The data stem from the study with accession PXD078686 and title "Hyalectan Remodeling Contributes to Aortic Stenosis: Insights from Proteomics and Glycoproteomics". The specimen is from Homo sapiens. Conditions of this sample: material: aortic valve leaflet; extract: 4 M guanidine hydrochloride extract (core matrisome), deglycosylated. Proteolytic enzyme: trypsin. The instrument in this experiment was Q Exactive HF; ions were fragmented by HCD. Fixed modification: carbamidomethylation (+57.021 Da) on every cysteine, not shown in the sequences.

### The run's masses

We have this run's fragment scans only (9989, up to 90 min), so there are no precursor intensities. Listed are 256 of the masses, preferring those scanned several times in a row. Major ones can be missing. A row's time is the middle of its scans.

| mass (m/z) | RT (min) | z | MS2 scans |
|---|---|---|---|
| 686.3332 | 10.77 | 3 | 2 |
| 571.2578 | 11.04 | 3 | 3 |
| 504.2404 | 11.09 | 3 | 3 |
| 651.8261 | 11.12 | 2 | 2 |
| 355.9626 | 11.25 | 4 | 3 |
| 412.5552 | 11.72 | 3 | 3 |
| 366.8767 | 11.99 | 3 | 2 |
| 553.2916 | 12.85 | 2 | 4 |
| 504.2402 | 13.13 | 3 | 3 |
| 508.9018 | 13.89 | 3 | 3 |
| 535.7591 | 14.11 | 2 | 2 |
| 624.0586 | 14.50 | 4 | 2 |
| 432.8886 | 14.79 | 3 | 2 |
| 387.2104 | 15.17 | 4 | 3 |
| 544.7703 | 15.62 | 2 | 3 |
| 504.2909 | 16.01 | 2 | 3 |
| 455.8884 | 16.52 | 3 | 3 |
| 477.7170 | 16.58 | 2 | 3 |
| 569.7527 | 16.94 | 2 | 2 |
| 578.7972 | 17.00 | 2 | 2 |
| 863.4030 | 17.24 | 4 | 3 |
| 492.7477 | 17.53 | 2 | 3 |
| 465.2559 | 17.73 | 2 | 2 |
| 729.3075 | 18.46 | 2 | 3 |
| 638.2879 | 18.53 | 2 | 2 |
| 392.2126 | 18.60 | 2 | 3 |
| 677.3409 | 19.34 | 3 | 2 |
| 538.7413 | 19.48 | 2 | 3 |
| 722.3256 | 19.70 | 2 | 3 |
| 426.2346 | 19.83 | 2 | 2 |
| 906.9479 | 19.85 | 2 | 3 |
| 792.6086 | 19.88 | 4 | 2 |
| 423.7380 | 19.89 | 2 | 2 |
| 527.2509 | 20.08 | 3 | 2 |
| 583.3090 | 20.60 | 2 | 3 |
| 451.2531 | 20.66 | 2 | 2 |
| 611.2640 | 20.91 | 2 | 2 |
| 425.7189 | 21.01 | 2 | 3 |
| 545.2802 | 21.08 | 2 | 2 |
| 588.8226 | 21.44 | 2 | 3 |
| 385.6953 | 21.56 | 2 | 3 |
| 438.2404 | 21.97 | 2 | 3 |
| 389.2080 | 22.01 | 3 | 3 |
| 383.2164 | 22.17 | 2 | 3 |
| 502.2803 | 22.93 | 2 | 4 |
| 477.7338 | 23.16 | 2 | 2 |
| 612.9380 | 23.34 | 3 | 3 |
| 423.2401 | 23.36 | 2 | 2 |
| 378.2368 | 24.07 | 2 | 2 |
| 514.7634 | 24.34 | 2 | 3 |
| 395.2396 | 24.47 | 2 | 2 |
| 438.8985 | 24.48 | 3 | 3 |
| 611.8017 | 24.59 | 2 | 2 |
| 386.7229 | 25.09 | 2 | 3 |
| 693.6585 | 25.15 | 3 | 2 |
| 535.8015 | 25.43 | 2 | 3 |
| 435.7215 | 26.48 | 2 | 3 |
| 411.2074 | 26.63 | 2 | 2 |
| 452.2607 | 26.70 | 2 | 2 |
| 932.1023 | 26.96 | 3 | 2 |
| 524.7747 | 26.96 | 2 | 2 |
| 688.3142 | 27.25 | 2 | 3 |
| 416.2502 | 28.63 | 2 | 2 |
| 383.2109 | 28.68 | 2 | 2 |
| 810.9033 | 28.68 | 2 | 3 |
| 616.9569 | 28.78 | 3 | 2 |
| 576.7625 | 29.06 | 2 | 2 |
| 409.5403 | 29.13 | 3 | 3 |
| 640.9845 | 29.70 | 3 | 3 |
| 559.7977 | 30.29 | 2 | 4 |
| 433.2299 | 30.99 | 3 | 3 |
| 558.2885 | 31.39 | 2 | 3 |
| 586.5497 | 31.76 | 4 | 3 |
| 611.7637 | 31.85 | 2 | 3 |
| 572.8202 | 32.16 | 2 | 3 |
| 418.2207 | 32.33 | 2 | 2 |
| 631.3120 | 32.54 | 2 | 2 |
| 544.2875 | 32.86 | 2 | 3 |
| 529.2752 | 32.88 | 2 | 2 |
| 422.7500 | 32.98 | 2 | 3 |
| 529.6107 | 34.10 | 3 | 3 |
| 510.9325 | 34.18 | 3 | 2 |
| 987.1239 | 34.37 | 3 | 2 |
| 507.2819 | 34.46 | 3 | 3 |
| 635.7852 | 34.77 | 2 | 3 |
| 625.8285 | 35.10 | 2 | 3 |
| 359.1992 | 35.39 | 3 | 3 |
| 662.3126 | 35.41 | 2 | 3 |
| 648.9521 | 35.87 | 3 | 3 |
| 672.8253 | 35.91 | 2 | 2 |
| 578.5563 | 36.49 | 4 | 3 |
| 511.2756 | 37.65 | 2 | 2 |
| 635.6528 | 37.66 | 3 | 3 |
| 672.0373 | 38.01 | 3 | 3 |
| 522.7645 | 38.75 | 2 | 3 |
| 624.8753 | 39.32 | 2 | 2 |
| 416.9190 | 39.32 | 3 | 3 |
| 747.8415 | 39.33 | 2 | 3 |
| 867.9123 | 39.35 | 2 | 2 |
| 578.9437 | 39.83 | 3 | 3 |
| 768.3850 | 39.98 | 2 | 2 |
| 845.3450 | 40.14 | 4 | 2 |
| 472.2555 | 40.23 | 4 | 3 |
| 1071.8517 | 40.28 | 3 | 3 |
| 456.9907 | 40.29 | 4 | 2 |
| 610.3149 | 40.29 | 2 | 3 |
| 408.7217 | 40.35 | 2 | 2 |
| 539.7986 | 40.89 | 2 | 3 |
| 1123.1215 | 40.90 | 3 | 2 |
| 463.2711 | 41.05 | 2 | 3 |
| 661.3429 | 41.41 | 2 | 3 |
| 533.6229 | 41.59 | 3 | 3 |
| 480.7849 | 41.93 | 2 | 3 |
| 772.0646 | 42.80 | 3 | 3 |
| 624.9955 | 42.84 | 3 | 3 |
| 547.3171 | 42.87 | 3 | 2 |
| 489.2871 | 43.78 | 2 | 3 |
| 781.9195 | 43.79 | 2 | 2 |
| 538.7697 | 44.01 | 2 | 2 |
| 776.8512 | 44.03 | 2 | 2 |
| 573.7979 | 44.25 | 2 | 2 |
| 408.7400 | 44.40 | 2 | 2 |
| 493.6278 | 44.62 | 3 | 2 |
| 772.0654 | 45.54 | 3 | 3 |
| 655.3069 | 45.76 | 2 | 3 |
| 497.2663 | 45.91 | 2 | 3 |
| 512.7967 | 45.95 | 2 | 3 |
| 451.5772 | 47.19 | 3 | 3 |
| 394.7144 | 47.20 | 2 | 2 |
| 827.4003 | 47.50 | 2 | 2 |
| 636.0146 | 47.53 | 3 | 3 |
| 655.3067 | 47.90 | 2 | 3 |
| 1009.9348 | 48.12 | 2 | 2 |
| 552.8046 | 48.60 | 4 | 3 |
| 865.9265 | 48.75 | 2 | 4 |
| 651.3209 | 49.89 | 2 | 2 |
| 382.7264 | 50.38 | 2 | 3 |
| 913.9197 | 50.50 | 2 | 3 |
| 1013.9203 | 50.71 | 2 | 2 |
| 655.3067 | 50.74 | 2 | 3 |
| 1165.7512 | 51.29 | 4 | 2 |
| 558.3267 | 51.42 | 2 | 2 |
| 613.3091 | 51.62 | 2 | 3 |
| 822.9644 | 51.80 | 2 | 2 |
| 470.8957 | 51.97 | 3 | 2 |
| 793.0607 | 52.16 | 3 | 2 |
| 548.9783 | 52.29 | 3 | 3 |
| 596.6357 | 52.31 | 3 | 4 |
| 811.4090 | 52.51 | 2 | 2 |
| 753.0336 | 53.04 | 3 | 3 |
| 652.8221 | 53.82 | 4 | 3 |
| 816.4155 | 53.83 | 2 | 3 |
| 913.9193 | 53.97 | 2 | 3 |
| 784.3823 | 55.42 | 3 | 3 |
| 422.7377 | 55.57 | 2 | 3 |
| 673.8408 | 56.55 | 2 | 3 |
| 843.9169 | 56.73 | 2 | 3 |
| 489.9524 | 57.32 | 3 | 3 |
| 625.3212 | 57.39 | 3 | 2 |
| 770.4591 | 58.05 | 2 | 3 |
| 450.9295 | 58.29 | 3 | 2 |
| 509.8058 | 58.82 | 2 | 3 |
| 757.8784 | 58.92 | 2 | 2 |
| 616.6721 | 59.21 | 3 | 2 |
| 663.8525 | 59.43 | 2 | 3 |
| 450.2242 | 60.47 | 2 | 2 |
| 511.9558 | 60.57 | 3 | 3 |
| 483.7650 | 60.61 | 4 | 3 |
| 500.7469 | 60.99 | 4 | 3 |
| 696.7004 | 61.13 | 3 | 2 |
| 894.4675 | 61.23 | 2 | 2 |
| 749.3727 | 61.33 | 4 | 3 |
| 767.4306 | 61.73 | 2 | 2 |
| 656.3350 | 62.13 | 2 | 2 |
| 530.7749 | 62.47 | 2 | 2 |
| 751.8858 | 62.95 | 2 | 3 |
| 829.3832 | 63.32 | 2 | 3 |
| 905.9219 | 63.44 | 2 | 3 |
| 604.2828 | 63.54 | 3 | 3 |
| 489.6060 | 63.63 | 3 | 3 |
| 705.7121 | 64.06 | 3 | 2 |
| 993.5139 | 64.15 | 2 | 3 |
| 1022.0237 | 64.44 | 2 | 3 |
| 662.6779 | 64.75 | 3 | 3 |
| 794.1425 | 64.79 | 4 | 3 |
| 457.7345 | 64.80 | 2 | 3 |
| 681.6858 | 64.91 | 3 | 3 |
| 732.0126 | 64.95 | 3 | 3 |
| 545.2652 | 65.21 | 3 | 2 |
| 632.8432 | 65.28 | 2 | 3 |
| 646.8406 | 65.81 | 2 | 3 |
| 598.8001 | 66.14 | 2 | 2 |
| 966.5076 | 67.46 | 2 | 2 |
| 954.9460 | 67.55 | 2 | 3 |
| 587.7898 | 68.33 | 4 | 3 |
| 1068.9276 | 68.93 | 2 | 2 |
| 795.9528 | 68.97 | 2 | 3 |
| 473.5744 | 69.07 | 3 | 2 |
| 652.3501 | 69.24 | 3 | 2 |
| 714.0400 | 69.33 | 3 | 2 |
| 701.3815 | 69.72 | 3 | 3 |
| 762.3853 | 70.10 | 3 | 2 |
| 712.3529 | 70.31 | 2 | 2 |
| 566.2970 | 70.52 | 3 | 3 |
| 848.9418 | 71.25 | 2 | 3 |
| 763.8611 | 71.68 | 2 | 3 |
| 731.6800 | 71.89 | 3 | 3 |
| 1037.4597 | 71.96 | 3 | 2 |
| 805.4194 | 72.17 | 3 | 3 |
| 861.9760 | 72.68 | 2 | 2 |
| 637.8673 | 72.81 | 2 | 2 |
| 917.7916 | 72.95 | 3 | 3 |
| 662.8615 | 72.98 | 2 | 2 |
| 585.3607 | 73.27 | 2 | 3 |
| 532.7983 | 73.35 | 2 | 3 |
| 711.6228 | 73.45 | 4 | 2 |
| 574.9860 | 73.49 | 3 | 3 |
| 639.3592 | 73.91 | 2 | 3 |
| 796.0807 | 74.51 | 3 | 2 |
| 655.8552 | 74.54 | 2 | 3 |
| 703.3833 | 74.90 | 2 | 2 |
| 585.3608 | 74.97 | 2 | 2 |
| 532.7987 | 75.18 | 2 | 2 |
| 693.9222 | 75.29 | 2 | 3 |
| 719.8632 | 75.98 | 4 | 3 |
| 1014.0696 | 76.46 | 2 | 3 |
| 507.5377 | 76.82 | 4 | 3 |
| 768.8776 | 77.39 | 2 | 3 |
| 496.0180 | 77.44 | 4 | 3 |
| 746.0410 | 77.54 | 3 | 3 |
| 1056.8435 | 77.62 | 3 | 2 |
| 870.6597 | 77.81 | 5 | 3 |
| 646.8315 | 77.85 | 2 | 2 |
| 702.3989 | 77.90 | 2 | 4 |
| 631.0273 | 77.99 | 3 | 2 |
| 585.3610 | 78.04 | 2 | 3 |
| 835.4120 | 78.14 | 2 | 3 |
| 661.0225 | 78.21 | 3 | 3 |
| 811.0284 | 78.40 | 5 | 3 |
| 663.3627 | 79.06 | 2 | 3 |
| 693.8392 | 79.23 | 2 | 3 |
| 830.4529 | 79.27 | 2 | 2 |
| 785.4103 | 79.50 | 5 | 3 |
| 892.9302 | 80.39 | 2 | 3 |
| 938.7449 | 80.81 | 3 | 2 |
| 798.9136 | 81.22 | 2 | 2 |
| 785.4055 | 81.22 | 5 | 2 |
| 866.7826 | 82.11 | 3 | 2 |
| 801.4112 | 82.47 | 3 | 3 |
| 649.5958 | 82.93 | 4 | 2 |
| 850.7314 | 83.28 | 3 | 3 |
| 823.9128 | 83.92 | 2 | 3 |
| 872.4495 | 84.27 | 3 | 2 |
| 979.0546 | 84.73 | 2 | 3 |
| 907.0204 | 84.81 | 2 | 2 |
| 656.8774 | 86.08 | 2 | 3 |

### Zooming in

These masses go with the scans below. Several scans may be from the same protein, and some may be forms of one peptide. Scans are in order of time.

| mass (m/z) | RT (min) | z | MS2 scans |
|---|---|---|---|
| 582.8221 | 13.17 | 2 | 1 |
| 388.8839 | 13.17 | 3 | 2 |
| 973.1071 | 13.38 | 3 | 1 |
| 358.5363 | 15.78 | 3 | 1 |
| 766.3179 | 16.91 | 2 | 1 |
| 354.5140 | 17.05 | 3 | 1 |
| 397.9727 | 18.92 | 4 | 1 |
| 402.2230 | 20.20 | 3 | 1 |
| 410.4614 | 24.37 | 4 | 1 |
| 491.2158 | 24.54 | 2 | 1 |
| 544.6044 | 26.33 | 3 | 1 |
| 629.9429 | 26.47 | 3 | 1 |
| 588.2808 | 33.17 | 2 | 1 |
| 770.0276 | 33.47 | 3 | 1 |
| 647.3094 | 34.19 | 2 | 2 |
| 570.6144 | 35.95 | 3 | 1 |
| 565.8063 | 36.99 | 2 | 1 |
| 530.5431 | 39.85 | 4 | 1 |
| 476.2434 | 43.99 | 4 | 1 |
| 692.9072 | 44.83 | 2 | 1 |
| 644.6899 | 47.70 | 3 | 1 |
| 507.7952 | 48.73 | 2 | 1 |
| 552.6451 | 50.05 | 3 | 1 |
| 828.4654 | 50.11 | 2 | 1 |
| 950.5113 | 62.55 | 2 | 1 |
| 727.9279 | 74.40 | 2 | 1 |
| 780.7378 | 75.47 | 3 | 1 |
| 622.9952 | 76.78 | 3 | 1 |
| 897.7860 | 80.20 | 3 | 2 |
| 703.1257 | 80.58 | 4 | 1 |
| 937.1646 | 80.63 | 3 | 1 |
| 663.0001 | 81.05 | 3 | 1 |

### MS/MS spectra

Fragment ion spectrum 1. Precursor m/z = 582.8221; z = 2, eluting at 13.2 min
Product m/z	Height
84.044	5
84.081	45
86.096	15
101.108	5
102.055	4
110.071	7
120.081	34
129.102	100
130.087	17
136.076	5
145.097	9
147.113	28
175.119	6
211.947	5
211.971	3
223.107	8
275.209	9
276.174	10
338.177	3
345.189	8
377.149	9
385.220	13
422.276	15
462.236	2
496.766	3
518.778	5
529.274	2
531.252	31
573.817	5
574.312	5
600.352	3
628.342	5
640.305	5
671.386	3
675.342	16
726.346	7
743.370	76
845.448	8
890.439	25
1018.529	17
Plausible peptides: {"RLDGSVDFKK": "confident"}
From: Fibrinogen gamma chain (FGG, P02679)
Peak annotations: y1 (147.113) | y2 (275.209) | y3 (422.276) | b3 (385.220) | b5 (529.274) | b6 (628.342) | b7 (743.370) | b8 (890.439) | b9 (1018.529) | y1-18 (129.102) | y1-17 (130.087) | b7-17 (726.346) | precursor-18^2+ (573.817) | precursor-17^2+ (574.312) | imm K-17 (84.081) | imm L/I (86.096) | imm K (101.108) | imm F (120.081)

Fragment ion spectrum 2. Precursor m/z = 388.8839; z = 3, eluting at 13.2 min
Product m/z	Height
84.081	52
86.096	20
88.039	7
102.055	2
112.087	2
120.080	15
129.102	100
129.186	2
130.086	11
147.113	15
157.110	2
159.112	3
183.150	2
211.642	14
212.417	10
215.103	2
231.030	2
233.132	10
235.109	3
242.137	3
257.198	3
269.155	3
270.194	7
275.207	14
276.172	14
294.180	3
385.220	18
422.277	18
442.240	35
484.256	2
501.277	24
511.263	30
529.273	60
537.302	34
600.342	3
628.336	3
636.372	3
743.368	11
The same neutral mass as scan 1, at another charge and at about the same time. Shared peaks include scan 1's b3, b5, b6, b7, y1, y2 and y3.
Plausible peptides: {"RLDGSVDFKK": "confident"}
From: Fibrinogen gamma chain (FGG, P02679)
Peak annotations: y1 (147.113) | y2 (275.207) | y3 (422.277) | y3^2+ (211.642) | y4 (537.302) | y4^2+ (269.155) | y5 (636.372) | b2 (270.194) | b3 (385.220) | b4 (442.240) | b5 (529.273) | b6 (628.336) | b7 (743.368) | y1-18 (129.102) | y1-17 (130.086) | y2-18 (257.198) | b5-18 (511.263) | a5 (501.277) | VD internal (215.103) | FK internal (276.172) | imm K-17 (84.081) | imm L/I (86.096) | imm D (88.039) | imm R-17 (112.087) | imm F (120.080)

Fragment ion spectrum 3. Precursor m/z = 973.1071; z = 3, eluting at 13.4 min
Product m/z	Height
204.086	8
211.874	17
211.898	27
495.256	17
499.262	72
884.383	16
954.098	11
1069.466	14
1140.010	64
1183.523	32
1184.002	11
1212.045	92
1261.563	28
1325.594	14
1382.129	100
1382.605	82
Plausible peptides: no confident match

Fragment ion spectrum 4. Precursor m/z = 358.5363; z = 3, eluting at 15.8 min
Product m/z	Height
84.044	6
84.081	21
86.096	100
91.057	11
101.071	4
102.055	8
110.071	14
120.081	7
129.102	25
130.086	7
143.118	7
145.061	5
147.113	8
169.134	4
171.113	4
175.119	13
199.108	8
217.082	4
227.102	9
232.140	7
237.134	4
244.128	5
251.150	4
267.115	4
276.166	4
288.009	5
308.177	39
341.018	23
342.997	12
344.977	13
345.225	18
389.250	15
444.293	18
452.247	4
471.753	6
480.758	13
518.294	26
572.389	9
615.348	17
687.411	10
Plausible peptides: {"LGSEDKVLGR": "confident"}
From: Retinoic acid receptor responder protein 2 (RARRES2, Q99969)
Peak annotations: y1 (175.119) | y2 (232.140) | y3 (345.225) | y4 (444.293) | y5 (572.389) | y6 (687.411) | y8^2+ (452.247) | y9^2+ (480.758) | b2 (171.113) | y9-18^2+ (471.753) | a2 (143.118) | GS internal (145.061) | SE internal (217.082) | DK internal (244.128) | imm E-18 (84.044) | imm K-17 (84.081) | imm L/I (86.096) | imm E (102.055)

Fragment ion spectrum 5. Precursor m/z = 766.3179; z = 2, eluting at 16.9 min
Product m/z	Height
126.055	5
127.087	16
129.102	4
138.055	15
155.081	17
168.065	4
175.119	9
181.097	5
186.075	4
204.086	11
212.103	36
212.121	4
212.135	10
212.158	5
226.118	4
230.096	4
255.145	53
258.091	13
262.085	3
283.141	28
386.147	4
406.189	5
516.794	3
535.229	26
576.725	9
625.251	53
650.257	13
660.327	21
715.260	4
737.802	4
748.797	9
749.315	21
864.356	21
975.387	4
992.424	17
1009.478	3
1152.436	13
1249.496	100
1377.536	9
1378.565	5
Plausible peptides: {"GPGAPCQDVDECAR": "confident"}
From: Latent-transforming growth factor beta-binding protein 4 (LTBP4, Q8N2S1)
Peak annotations: y1 (175.119) | y3 (406.189) | y4 (535.229) | y5 (650.257) | y6 (749.315) | y7 (864.356) | y8 (992.424) | y9 (1152.436) | y9^2+ (576.725) | y10 (1249.496) | y10^2+ (625.251) | y12 (1377.536) | y13^2+ (737.802) | b2 (155.081) | b3 (212.103) | b4 (283.141) | y8-17 (975.387) | a2 (127.087) | a4 (255.145) | PGA internal (226.118) | PC-28 internal (230.096) | PC internal (258.091) | PCQ internal (386.147)

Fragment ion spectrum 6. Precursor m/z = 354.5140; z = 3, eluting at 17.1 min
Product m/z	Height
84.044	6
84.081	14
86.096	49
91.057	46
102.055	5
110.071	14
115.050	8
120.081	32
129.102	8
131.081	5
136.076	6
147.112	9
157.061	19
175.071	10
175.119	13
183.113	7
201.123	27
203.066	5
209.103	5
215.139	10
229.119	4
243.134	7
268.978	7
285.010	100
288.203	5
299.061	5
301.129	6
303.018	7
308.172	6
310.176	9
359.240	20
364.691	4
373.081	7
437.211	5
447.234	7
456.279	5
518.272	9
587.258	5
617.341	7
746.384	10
Plausible peptides: {"SDLEVAHYK": "confident"}
From: Complement component C8 beta chain (C8B, P07358)
Peak annotations: y1 (147.112) | y2 (310.176) | y3 (447.234) | y4 (518.272) | y5 (617.341) | y6 (746.384) | b2 (203.066) | y1-18 (129.102) | y6-18^2+ (364.691) | a2 (175.071) | VAH internal (308.172) | EVAH internal (437.211) | imm E-18 (84.044) | imm K-17 (84.081) | imm L/I (86.096) | imm E (102.055) | imm H (110.071) | imm Y (136.076)

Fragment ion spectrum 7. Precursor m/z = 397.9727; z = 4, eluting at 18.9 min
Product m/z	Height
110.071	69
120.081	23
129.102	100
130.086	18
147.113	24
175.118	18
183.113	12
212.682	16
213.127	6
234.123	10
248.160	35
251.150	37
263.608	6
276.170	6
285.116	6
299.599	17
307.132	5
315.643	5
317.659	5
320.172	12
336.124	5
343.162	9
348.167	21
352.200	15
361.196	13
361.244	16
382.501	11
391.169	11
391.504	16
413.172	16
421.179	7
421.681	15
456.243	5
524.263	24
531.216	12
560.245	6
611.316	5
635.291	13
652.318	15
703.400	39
Plausible peptides: {"LHTTSAFKPSSAITK": "confident"}
From: Versican core protein (VCAN, P13611)
Peak annotations: y1 (147.113) | y2 (248.160) | y3 (361.244) | y7 (703.400) | b2 (251.150) | b3 (352.200) | b6 (611.316) | y1-18 (129.102) | y1-17 (130.086) | PSSA internal (343.162) | PSSAI internal (456.243) | imm H (110.071) | imm F (120.081)

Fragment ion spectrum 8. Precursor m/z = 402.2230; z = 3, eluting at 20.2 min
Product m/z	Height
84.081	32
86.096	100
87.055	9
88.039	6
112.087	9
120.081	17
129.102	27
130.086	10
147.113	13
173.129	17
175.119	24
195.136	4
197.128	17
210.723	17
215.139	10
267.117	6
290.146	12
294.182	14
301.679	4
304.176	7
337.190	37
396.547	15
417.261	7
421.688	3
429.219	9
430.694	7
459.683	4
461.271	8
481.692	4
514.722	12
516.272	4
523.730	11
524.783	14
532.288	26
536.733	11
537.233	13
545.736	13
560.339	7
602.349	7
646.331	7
Plausible peptides: {"RFIDNLRDR": "confident"}
From: Collagen alpha-1(VI) chain (COL6A1, P12109)
Peak annotations: y1 (175.119) | y2 (290.146) | y5^2+ (337.190) | y8^2+ (524.783) | b2 (304.176) | b3 (417.261) | b4 (532.288) | b5 (646.331) | y3-17 (429.219) | y8-17^2+ (516.272) | precursor-17^3+ (396.547) | imm L/I (86.096) | imm N (87.055) | imm D (88.039) | imm R-17 (112.087) | imm F (120.081)

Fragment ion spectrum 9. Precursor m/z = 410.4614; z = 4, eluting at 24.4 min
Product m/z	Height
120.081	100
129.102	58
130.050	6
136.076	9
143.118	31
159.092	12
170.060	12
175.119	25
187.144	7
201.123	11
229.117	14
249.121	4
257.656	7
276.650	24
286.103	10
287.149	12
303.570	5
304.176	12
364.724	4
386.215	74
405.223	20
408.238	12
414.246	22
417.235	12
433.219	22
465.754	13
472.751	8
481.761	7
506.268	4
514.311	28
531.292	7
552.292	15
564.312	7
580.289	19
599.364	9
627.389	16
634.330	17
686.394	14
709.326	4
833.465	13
Plausible peptides: {"FREFEDSTLKPNR": "confident"}
From: Versican core protein (VCAN, P13611)
Peak annotations: y1 (175.119) | y3 (386.215) | y4 (514.311) | y4^2+ (257.656) | y5 (627.389) | y6^2+ (364.724) | y7^2+ (408.238) | y8^2+ (465.754) | b2 (304.176) | b3 (433.219) | b4 (580.289) | b5 (709.326) | b2-17 (287.149) | a3 (405.223) | a4 (552.292) | imm F (120.081)

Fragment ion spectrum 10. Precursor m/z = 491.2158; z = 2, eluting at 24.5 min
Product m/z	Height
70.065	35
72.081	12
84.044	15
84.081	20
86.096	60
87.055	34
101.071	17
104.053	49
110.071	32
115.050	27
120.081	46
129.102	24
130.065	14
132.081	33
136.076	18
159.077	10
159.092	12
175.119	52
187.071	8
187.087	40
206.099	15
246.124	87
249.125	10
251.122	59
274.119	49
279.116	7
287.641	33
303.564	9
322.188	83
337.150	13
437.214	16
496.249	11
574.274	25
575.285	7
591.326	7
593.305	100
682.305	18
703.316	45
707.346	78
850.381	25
Plausible peptides: {"MFEHDFR": "confident"}
From: Versican core protein (VCAN, P13611)
Peak annotations: y1 (175.119) | y2 (322.188) | y3 (437.214) | y4 (574.274) | y4^2+ (287.641) | y5 (703.316) | y6 (850.381) | b2 (279.116) | a2 (251.122) | imm E-18 (84.044) | imm M (104.053) | imm H (110.071) | imm F (120.081)

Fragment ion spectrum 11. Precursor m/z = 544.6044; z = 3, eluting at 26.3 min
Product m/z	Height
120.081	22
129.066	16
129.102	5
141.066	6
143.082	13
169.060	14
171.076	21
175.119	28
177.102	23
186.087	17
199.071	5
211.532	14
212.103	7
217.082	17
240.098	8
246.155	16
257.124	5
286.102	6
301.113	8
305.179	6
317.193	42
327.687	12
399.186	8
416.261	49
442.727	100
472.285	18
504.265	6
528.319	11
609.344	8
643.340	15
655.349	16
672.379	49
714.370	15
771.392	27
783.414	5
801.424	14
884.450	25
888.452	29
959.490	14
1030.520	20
Plausible peptides: {"GQDSTIAASEQQVAAR": "confident"}
From: Versican core protein (VCAN, P13611)
Peak annotations: y1 (175.119) | y2 (246.155) | y3 (317.193) | y4 (416.261) | y6 (672.379) | y7 (801.424) | y8 (888.452) | y9 (959.490) | y10 (1030.520) | b2 (186.087) | b3 (301.113) | y6-17 (655.349) | y7-18 (783.414) | b2-17 (169.060) | AA internal (143.082) | SE-18 internal (199.071) | SE internal (217.082) | QQ internal (257.124)

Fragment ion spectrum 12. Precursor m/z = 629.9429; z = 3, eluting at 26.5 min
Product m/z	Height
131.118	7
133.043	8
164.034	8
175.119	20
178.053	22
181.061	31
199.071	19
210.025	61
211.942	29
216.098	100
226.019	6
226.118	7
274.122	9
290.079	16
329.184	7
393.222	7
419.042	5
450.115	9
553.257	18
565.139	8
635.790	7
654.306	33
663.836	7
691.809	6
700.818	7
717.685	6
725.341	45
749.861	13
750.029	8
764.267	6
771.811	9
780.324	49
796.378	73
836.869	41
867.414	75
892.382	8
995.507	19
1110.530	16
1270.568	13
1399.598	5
Plausible peptides: {"SQLCECDKAAATCFAR": "confident"}
From: Phospholipase A2, membrane associated (PLA2G2A, P14555)
Peak annotations: y1 (175.119) | y3 (393.222) | y4 (553.257) | y5 (654.306) | y6 (725.341) | y7 (796.378) | y8 (867.414) | y9 (995.507) | y10 (1110.530) | y11 (1270.568) | y11^2+ (635.790) | y12 (1399.598) | y13^2+ (780.324) | y14^2+ (836.869) | b2 (216.098) | b3 (329.184) | y13-17^2+ (771.811) | y15-17^2+ (892.382) | b2-17 (199.071) | LC internal (274.122) | CE internal (290.079) | CEC internal (450.115) | CECD internal (565.139) | imm C(cam) (133.043)

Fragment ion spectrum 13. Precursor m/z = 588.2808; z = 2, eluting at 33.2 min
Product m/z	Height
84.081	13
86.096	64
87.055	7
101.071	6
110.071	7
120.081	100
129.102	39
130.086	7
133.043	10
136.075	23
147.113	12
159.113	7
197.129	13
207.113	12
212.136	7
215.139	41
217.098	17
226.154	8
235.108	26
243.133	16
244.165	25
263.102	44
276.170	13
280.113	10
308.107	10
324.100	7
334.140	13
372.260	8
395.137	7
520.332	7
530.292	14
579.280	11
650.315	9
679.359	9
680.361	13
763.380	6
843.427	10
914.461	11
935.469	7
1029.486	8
Plausible peptides: {"FDAYCFKPK": "confident"}
From: Versican core protein (VCAN, P13611)
Peak annotations: y1 (147.113) | y2 (244.165) | y3 (372.260) | y5 (679.359) | b2 (263.102) | b3 (334.140) | y1-18 (129.102) | y1-17 (130.086) | y2-18 (226.154) | a2 (235.108) | precursor-18^2+ (579.280) | FK internal (276.170) | CF-28 internal (280.113) | CF internal (308.107) | YC internal (324.100) | AYC internal (395.137) | imm K-17 (84.081) | imm F (120.081) | imm C(cam) (133.043) | imm Y (136.075)

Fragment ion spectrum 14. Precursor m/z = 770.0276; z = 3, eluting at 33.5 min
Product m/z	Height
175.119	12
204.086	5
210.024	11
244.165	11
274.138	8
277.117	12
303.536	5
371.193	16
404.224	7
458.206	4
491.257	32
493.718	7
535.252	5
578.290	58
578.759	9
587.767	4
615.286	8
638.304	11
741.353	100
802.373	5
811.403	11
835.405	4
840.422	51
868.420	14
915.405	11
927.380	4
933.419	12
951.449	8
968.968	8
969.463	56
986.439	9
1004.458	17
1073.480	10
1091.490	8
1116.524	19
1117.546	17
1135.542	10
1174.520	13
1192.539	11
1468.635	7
Plausible peptides: {"KEEEGTTGTASTFEVYSSTQR": "confident"}
From: Versican core protein (VCAN, P13611)
Peak annotations: y1 (175.119) | y3 (404.224) | y4 (491.257) | y5 (578.290) | y6 (741.353) | y7 (840.422) | y8 (969.463) | y9 (1116.524) | y16^2+ (868.420) | b9 (933.419) | b10 (1004.458) | b11 (1091.490) | b12 (1192.539) | b14 (1468.635) | y8-18 (951.449) | b9-18 (915.405) | b9-18^2+ (458.206) | b10-18 (986.439) | b10-18^2+ (493.718) | b11-18 (1073.480) | b12-18 (1174.520) | b12-18^2+ (587.767) | FE internal (277.117)

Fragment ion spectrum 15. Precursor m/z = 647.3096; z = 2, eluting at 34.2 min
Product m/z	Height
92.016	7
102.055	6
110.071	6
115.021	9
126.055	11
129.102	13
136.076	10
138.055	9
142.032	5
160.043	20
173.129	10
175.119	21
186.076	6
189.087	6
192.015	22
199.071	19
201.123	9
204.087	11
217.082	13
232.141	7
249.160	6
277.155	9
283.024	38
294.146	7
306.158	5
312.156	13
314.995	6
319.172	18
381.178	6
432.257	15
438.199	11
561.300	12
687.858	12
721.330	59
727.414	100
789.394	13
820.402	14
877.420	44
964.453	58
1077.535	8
Plausible peptides: {"ESLSGVCEISGR": "confident"}
From: Defensin alpha 5 (DEFA5, Q01523)
Peak annotations: y1 (175.119) | y2 (232.141) | y3 (319.172) | y4 (432.257) | y5 (561.300) | y6 (721.330) | y7 (820.402) | y8 (877.420) | y9 (964.453) | y10 (1077.535) | b2 (217.082) | b2-18 (199.071) | b3-18 (312.156) | a1 (102.055) | a2 (189.087) | SL-28 internal (173.129) | SL internal (201.123)

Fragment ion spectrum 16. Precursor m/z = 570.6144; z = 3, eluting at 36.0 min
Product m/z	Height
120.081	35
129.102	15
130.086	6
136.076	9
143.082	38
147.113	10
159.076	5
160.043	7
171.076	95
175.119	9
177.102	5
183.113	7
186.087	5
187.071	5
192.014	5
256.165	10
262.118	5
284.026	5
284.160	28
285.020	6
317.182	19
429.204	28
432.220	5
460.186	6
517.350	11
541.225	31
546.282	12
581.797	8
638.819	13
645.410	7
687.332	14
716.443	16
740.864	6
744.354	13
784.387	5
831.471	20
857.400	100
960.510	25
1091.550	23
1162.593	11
Plausible peptides: {"AASGFNAMEDAQTLRK": "confident"}
From: Annexin A4 (ANXA4, P09525)
Peak annotations: y1 (147.113) | y4 (517.350) | y5 (645.410) | y6 (716.443) | y7 (831.471) | y8 (960.510) | y9 (1091.550) | y9^2+ (546.282) | y10 (1162.593) | y10^2+ (581.797) | y11^2+ (638.819) | y13^2+ (740.864) | y14^2+ (784.387) | b2 (143.082) | y1-18 (129.102) | y1-17 (130.086) | imm F (120.081)

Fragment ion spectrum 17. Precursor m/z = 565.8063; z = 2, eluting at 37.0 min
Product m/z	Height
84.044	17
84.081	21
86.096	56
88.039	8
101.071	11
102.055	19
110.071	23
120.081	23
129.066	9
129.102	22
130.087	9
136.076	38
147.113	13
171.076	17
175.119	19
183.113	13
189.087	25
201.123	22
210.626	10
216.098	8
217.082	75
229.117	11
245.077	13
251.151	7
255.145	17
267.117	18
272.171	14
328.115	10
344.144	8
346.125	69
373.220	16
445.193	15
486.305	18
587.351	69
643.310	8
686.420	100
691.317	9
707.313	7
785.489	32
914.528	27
Plausible peptides: {"TDEVVTLTPR": "confident"}
From: Versican core protein (VCAN, P13611)
Peak annotations: y1 (175.119) | y2 (272.171) | y3 (373.220) | y4 (486.305) | y5 (587.351) | y6 (686.420) | y7 (785.489) | y8 (914.528) | b2 (217.082) | b3 (346.125) | b4 (445.193) | y2-17 (255.145) | b3-18 (328.115) | a2 (189.087) | VT-18 internal (183.113) | VT internal (201.123) | EV internal (229.117) | DE internal (245.077) | DEV internal (344.144) | imm E-18 (84.044) | imm L/I (86.096) | imm D (88.039) | imm E (102.055)

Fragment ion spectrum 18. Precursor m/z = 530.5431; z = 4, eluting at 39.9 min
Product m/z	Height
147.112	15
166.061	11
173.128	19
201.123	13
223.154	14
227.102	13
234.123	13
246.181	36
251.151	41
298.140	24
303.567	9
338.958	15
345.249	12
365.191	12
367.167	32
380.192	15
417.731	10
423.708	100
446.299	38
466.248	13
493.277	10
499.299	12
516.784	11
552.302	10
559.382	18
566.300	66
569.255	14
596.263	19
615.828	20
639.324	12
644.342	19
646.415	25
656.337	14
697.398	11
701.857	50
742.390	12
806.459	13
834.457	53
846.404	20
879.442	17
Plausible peptides: {"GRVSVPTHPEAVGDASLTVVK": "confident"}
From: Versican core protein (VCAN, P13611)
Peak annotations: y1 (147.112) | y2 (246.181) | y3 (345.249) | y3^2+ (173.128) | y4 (446.299) | y5 (559.382) | y6 (646.415) | b5 (499.299) | b7 (697.398) | b8 (834.457) | b8^2+ (417.731) | b11^2+ (566.300) | b12^2+ (615.828) | b13^2+ (644.342) | b14^2+ (701.857) | b18-17^2+ (879.442) | a8 (806.459) | SL internal (201.123) | PE internal (227.102) | PEA internal (298.140) | PEAVGD internal (569.255)

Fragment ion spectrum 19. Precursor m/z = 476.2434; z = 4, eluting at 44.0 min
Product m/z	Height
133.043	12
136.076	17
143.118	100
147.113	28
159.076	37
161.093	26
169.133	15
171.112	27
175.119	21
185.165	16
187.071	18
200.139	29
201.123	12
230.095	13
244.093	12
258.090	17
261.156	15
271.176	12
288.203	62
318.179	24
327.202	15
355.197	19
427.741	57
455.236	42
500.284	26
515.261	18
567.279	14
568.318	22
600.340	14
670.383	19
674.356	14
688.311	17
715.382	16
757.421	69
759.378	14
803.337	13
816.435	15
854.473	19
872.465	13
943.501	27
Plausible peptides: {"GLTSPCKDINTFIHGNK": "confident"}
From: Angiogenin (ANG, P03950)
Peak annotations: y1 (147.113) | y2 (261.156) | y3 (318.179) | y4 (455.236) | y5 (568.318) | y6 (715.382) | y7 (816.435) | y13^3+ (515.261) | b2 (171.112) | a2 (143.118) | imm C(cam) (133.043)

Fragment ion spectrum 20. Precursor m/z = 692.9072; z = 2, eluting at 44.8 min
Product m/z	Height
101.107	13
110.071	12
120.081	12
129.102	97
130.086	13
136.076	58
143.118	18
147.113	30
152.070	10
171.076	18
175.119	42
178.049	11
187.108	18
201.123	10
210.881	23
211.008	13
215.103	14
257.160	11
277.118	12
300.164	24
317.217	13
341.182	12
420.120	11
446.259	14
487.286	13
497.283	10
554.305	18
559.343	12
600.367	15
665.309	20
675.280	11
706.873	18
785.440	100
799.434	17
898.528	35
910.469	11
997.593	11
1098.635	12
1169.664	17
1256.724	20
Plausible peptides: {"KSATVIPEIEGIK": "confident"}
From: Versican core protein (VCAN, P13611)
Peak annotations: y1 (147.113) | y3 (317.217) | y4 (446.259) | y5 (559.343) | y7 (785.440) | y8 (898.528) | y9 (997.593) | y10 (1098.635) | y11 (1169.664) | b5 (487.286) | b6 (600.367) | y1-18 (129.102) | y1-17 (130.086) | b11-18^2+ (554.305) | a1 (101.107)

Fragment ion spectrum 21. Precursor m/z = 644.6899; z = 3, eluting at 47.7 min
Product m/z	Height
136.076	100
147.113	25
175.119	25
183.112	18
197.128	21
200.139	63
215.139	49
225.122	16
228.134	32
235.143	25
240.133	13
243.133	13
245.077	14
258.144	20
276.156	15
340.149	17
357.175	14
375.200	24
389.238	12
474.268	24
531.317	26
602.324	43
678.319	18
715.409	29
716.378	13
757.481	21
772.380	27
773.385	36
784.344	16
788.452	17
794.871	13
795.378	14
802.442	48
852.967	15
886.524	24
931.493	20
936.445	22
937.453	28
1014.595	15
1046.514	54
Plausible peptides: {"NLEKN(+0.98)STKQEILAALEK as its M+2 isotope": "likely", "NLEKNSTKQEILAALEK as its M+3 isotope": "unlikely"}
The extra dalton could be deamidation or an isotope peak.
From: Prosaposin (PSAP, P07602)
Peak annotations, assuming the first: y1 (147.113) | y2 (276.156) | y3 (389.238) | y5 (531.317) | y7 (757.481) | y8 (886.524) | y9 (1014.595) | b2 (228.134) | b3 (357.175) | y2-18 (258.144) | b3-17 (340.149) | a2 (200.139)

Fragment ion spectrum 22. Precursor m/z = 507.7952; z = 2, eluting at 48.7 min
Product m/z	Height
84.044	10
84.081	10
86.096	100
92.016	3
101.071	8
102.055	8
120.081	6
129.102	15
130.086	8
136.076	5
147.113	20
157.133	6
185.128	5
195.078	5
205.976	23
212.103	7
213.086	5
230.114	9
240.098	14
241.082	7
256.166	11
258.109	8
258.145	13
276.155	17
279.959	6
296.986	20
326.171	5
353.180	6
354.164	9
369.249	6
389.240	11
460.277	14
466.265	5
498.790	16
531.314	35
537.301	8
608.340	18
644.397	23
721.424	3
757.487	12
Plausible peptides: {"QEILAALEK": "confident"}
From: Prosaposin (PSAP, P07602)
Peak annotations: y1 (147.113) | y2 (276.155) | y3 (389.240) | y4 (460.277) | y5 (531.314) | y6 (644.397) | y7 (757.487) | b2 (258.109) | y1-18 (129.102) | y1-17 (130.086) | y2-18 (258.145) | b2-18 (240.098) | b2-17 (241.082) | b3-18 (353.180) | b3-17 (354.164) | b4-18 (466.265) | b5-18 (537.301) | b6-18 (608.340) | b7-18 (721.424) | a1 (101.071) | a2 (230.114) | precursor-18^2+ (498.790) | LA-28 internal (157.133) | LA internal (185.128) | LAA internal (256.166) | ILAA internal (369.249) | imm E-18 (84.044) | imm K-17 (84.081) | imm L/I (86.096) | imm E (102.055)

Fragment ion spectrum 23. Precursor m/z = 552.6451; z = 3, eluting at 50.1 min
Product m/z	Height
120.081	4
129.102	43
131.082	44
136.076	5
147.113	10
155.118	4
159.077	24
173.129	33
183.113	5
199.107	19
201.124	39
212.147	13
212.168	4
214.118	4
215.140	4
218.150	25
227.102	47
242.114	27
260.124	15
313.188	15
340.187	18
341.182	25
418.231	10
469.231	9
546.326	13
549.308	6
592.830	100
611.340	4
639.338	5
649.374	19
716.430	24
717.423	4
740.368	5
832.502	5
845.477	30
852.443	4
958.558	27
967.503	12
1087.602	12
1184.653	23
Plausible peptides: {"SATVIPEIEGIKAEAK": "confident"}
From: Versican core protein (VCAN, P13611)
Peak annotations: y1 (147.113) | y2 (218.150) | y4 (418.231) | y5 (546.326) | y7 (716.430) | y8 (845.477) | y9 (958.558) | y10 (1087.602) | y11 (1184.653) | y11^2+ (592.830) | y12^2+ (649.374) | b2 (159.077) | b3 (260.124) | y1-18 (129.102) | y2-17 (201.124) | b3-18 (242.114) | b4-18 (341.182) | b12-17^2+ (611.340) | a2 (131.082) | PE-28 internal (199.107) | PE internal (227.102) | IPE internal (340.187) | PEIE internal (469.231) | PEIEGI internal (639.338)

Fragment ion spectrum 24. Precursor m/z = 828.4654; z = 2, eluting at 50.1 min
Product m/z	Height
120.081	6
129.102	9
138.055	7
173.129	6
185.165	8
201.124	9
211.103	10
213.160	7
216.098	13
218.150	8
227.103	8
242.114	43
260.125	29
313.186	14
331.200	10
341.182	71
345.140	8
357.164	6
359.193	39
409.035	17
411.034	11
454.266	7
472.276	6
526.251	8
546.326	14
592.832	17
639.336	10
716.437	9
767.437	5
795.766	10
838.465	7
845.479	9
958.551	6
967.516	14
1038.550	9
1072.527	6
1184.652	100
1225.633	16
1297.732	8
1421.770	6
The same neutral mass as scan 23, in a different charge state and at about the same time. Shared peaks include scan 23's b3, y2, y5, y7, y8, y9, y11 and y11^2+.
Plausible peptides: {"SATVIPEIEGIKAEAK": "confident"}
From: Versican core protein (VCAN, P13611)
Peak annotations: y2 (218.150) | y5 (546.326) | y7 (716.437) | y8 (845.479) | y9 (958.551) | y11 (1184.652) | y11^2+ (592.832) | y12 (1297.732) | b3 (260.125) | b4 (359.193) | b5 (472.276) | y1-18 (129.102) | y2-17 (201.124) | b3-18 (242.114) | b4-18 (341.182) | b5-18 (454.266) | b14-17 (1421.770) | a4 (331.200) | VI-28 internal (185.165) | VI internal (213.160) | PE internal (227.103) | PEIEG internal (526.251) | PEIEGI internal (639.336)

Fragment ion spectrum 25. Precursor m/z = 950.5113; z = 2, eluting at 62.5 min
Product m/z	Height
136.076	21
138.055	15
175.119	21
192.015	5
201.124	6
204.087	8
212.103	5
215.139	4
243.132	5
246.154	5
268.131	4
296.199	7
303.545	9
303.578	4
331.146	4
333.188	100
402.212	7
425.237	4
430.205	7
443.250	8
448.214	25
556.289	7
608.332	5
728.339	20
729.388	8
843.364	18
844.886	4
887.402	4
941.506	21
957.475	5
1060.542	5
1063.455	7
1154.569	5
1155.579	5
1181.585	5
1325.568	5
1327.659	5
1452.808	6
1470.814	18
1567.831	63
Plausible peptides: {"LSLEIEQLELQRDSAR": "probable"}
From: C4b-binding protein alpha chain (C4BPA, P04003)
Peak annotations: y1 (175.119) | y2 (246.154) | y3 (333.188) | y4 (448.214) | y10^2+ (608.332) | y12^2+ (729.388) | b2 (201.124) | b4 (443.250) | b12 (1452.808) | b13 (1567.831) | y4-18 (430.205) | y8-17 (957.475) | y11-17 (1327.659) | b3-18 (296.199) | b4-18 (425.237) | precursor-18^2+ (941.506) | LE-28 internal (215.139) | LE internal (243.132)

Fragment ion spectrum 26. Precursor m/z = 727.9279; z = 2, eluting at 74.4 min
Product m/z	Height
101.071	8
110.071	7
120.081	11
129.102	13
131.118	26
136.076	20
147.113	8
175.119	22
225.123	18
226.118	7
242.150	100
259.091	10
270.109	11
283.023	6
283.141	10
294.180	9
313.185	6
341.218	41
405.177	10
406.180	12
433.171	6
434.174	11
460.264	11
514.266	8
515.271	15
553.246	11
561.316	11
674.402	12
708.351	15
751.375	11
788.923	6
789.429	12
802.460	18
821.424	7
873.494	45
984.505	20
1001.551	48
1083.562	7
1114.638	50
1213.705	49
Plausible peptides: {"LQVLQAQLTWVR": "confident"}
From: Macrophage receptor MARCO (MARCO, Q9UEW3)
Peak annotations: y1 (175.119) | y3 (460.264) | y4 (561.316) | y5 (674.402) | y6 (802.460) | y7 (873.494) | y8 (1001.551) | y9 (1114.638) | y10 (1213.705) | b2 (242.150) | b3 (341.218) | b2-17 (225.123) | LQA internal (313.185) | imm Q (101.071)

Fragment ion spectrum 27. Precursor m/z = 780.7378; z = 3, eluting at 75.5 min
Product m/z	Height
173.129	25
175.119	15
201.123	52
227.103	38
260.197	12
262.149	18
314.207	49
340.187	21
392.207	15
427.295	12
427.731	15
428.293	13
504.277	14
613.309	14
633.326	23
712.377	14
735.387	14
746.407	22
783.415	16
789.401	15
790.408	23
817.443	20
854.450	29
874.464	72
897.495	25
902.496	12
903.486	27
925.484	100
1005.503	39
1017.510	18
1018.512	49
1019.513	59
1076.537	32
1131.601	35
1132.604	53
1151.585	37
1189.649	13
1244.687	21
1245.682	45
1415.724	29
Plausible peptides: {"RDVQNVAAAPELAMGALELESR": "confident"}
From: Sulfhydryl oxidase 1 (QSOX1, O00391)
Peak annotations: y1 (175.119) | y2 (262.149) | y4 (504.277) | y5 (633.326) | y6 (746.407) | y7 (817.443) | y8 (874.464) | y9 (1005.503) | y10 (1076.537) | y13 (1415.724) | b5 (613.309) | b6 (712.377) | b7 (783.415) | b7^2+ (392.207) | b8 (854.450) | b8^2+ (427.731) | b9 (925.484) | b11 (1151.585) | b16-17^2+ (789.401) | a9 (897.495) | PE internal (227.103) | PEL internal (340.187)

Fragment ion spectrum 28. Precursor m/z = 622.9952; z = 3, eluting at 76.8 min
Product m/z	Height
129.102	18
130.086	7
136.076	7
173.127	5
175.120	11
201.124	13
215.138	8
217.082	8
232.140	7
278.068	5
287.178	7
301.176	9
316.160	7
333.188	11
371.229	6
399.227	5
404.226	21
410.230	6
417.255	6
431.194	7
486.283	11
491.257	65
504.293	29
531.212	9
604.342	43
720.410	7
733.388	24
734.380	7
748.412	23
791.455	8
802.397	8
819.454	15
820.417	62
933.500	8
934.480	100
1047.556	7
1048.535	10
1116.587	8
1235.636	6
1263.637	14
Plausible peptides: {"RIFSPFADLSELSATGR": "confident"}
From: Protein Z-dependent protease inhibitor (SERPINA10, Q9UK55)
Peak annotations: y1 (175.120) | y2 (232.140) | y3 (333.188) | y4 (404.226) | y5 (491.257) | y6 (604.342) | y7 (733.388) | y8 (820.417) | y9 (933.500) | y10 (1048.535) | b3 (417.255) | b4 (504.293) | b5^2+ (301.176) | b6 (748.412) | b7 (819.454) | b7^2+ (410.230) | b8 (934.480) | b9 (1047.556) | b11 (1263.637) | y3-17 (316.160) | y8-18 (802.397) | b4-18 (486.283) | b10-18 (1116.587) | a7 (791.455) | a11 (1235.636) | LS-28 internal (173.127) | LS internal (201.124) | SE internal (217.082) | PFAD internal (431.194)

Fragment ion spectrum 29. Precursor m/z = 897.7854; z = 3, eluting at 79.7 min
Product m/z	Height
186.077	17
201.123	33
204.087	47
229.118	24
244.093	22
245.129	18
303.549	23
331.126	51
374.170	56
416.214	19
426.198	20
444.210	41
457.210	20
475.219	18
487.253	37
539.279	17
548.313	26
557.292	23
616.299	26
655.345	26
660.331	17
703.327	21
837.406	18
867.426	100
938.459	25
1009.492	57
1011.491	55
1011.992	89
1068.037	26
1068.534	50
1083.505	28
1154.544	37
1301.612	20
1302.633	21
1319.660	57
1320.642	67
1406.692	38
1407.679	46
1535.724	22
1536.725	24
Plausible peptides: {"SDQLILPFELESPNVATSSDSGTRK": "probable"}
From: Versican core protein (VCAN, P13611)
Peak annotations: y5 (548.313) | y8 (837.406) | y9 (938.459) | y10 (1009.492) | y13 (1319.660) | y13^2+ (660.331) | y14 (1406.692) | y15 (1535.724) | y19^2+ (1011.491) | y20^2+ (1068.037) | b3 (331.126) | b4 (444.210) | b5 (557.292) | y13-17 (1302.633) | b4-18 (426.198) | b5-18 (539.279) | a4 (416.214) | PFE internal (374.170) | LPFE internal (487.253) | PFELE internal (616.299) | PFELES internal (703.327) | y19^2+ isotope (1011.992) | y20^2+ isotope (1068.534) | y15 isotope (1536.725)

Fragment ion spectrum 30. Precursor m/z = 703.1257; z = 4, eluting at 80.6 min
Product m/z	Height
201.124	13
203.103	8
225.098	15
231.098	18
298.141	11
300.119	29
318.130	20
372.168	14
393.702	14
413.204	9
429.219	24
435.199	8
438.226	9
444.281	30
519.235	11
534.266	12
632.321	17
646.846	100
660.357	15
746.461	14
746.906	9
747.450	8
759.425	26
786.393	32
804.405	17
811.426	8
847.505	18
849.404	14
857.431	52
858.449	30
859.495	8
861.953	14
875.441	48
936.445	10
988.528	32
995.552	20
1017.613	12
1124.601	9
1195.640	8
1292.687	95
Plausible peptides: {"SHFFLATALVTESIPAEHVVTDSPIK": "confident"}
From: Versican core protein (VCAN, P13611)
Peak annotations: y4 (444.281) | y6 (660.357) | y7 (759.425) | y9 (995.552) | y10 (1124.601) | y11 (1195.640) | y12 (1292.687) | y12^2+ (646.846) | y14^2+ (746.906) | y15^2+ (811.426) | y16^2+ (861.953) | b2 (225.098) | b3 (372.168) | b4 (519.235) | b5 (632.321) | b7 (804.405) | b8 (875.441) | b8^2+ (438.226) | b9 (988.528) | b7-18 (786.393) | b7-18^2+ (393.702) | b8-18 (857.431) | b8-18^2+ (429.219) | VT internal (201.124) | TE-28 internal (203.103) | TE internal (231.098) | PAE internal (298.141) | DSP internal (300.119) | TES internal (318.130) | DSPI internal (413.204) | PAEH internal (435.199) | PAEHV internal (534.266)

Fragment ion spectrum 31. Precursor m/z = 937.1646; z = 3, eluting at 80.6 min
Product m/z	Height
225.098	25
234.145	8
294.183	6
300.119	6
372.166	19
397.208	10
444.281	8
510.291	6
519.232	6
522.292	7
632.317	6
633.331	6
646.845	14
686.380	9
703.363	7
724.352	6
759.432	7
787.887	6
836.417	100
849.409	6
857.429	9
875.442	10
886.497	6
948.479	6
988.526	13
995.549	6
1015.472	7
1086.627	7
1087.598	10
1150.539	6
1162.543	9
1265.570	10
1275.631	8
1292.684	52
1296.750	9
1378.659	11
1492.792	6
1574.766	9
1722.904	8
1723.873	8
The same neutral mass as scan 30, in a different charge state and at about the same time. Recurring here: scan 30's b5, b8, b9, y4, y7, y9, y12 and y12^2+.
Plausible peptides: {"SHFFLATALVTESIPAEHVVTDSPIK": "confident"}
From: Versican core protein (VCAN, P13611)
Peak annotations: y4 (444.281) | y7 (759.432) | y9 (995.549) | y12 (1292.684) | y12^2+ (646.845) | y14 (1492.792) | y16 (1722.904) | b2 (225.098) | b3 (372.166) | b4 (519.232) | b5 (632.317) | b6 (703.363) | b8 (875.442) | b9 (988.526) | b10 (1087.598) | b24^2+ (1275.631) | b8-18 (857.429) | DSP internal (300.119) | PAEHVV internal (633.331)

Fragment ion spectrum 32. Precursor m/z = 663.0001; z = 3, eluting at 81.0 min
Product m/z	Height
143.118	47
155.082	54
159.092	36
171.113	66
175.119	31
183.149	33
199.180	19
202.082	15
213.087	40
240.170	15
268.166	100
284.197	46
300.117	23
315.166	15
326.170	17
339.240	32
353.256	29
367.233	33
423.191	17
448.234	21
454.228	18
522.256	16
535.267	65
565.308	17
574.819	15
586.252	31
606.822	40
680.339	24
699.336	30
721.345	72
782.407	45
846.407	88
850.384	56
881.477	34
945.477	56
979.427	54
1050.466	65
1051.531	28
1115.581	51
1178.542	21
Plausible peptides: {"AVLLSPDLQAEEWSCLR": "probable"}
From: MAM domain-containing protein 2 (MAMDC2, Q7Z304)
Peak annotations: y1 (175.119) | y3 (448.234) | y4 (535.267) | y5 (721.345) | y6 (850.384) | y7 (979.427) | y8 (1050.466) | b2 (171.113) | b3 (284.197) | a2 (143.118) | SPD internal (300.117) | PDL internal (326.170) | PDLQ internal (454.228) | imm W (159.092)
Looks chimeric with: LPGLVFLYM(+15.99)EK, charge 2, m/z 663.36; its peaks: b3 (268.166) | y3 (423.191) | y4 (586.252) | y5 (699.336) | y6 (846.407) | y7 (945.477) | y9 (1115.581)

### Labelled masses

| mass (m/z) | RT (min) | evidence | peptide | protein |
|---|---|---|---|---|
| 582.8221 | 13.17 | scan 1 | RLDGSVDFKK | FGG |
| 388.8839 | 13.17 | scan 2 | RLDGSVDFKK | FGG |
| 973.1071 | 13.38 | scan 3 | unknown | - |
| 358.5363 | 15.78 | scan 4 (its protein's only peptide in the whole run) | LGSEDKVLGR | RARRES2 (rests on one peptide) |
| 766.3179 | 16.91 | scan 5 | GPGAPCQDVDECAR | LTBP4 |
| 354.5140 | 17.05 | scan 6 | SDLEVAHYK | C8B |
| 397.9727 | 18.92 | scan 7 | LHTTSAFKPSSAITK | VCAN |
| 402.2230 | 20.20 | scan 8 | RFIDNLRDR | COL6A1 |
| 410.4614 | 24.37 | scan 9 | FREFEDSTLKPNR | VCAN |
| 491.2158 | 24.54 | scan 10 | MFEHDFR | VCAN |
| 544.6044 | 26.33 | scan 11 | GQDSTIAASEQQVAAR | VCAN |
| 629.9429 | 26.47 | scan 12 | SQLCECDKAAATCFAR | PLA2G2A |
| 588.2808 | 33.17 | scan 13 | FDAYCFKPK | VCAN |
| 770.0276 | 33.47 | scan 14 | KEEEGTTGTASTFEVYSSTQR | VCAN |
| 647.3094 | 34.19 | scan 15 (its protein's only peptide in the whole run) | ESLSGVCEISGR | DEFA5 (rests on one peptide) |
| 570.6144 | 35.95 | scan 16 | AASGFNAMEDAQTLRK | ANXA4 |
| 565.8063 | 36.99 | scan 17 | TDEVVTLTPR | VCAN |
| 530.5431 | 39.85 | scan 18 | GRVSVPTHPEAVGDASLTVVK | VCAN |
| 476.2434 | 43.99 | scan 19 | GLTSPCKDINTFIHGNK | ANG |
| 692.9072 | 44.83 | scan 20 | KSATVIPEIEGIK | VCAN |
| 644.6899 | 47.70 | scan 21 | NLEKN(+0.98)STKQEILAALEK as its M+2 isotope (uncertain) | PSAP |
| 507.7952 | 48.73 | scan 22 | QEILAALEK | PSAP |
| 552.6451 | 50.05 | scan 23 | SATVIPEIEGIKAEAK | VCAN |
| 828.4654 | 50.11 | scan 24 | SATVIPEIEGIKAEAK | VCAN |
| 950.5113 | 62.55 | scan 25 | LSLEIEQLELQRDSAR | C4BPA |
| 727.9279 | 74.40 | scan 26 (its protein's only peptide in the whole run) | LQVLQAQLTWVR | MARCO (rests on one peptide) |
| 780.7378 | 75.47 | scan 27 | RDVQNVAAAPELAMGALELESR | QSOX1 |
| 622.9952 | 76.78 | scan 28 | RIFSPFADLSELSATGR | SERPINA10 |
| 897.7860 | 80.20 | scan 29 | SDQLILPFELESPNVATSSDSGTRK | VCAN |
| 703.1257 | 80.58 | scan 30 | SHFFLATALVTESIPAEHVVTDSPIK | VCAN |
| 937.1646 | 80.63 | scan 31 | SHFFLATALVTESIPAEHVVTDSPIK | VCAN |
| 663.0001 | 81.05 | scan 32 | AVLLSPDLQAEEWSCLR | MAMDC2 |

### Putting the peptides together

- Scans 7, 9, 10, 11, 13, 14, 17, 18, 20, 23, 24, 29, 30 and 31: 12 peptides of Versican core protein (VCAN, P13611). These scans cover residues 99-119, 341-349, 1116-1125, 1217-1231, 1726-1771, 2203-2228, 2524-2536, 2698-2714, 3021-3036 and 3232-3238 of its 3396 residues.
- Scans 21 and 22: 2 peptides of Prosaposin (PSAP, P07602). These scans cover residues 422-438 of its 524 residues.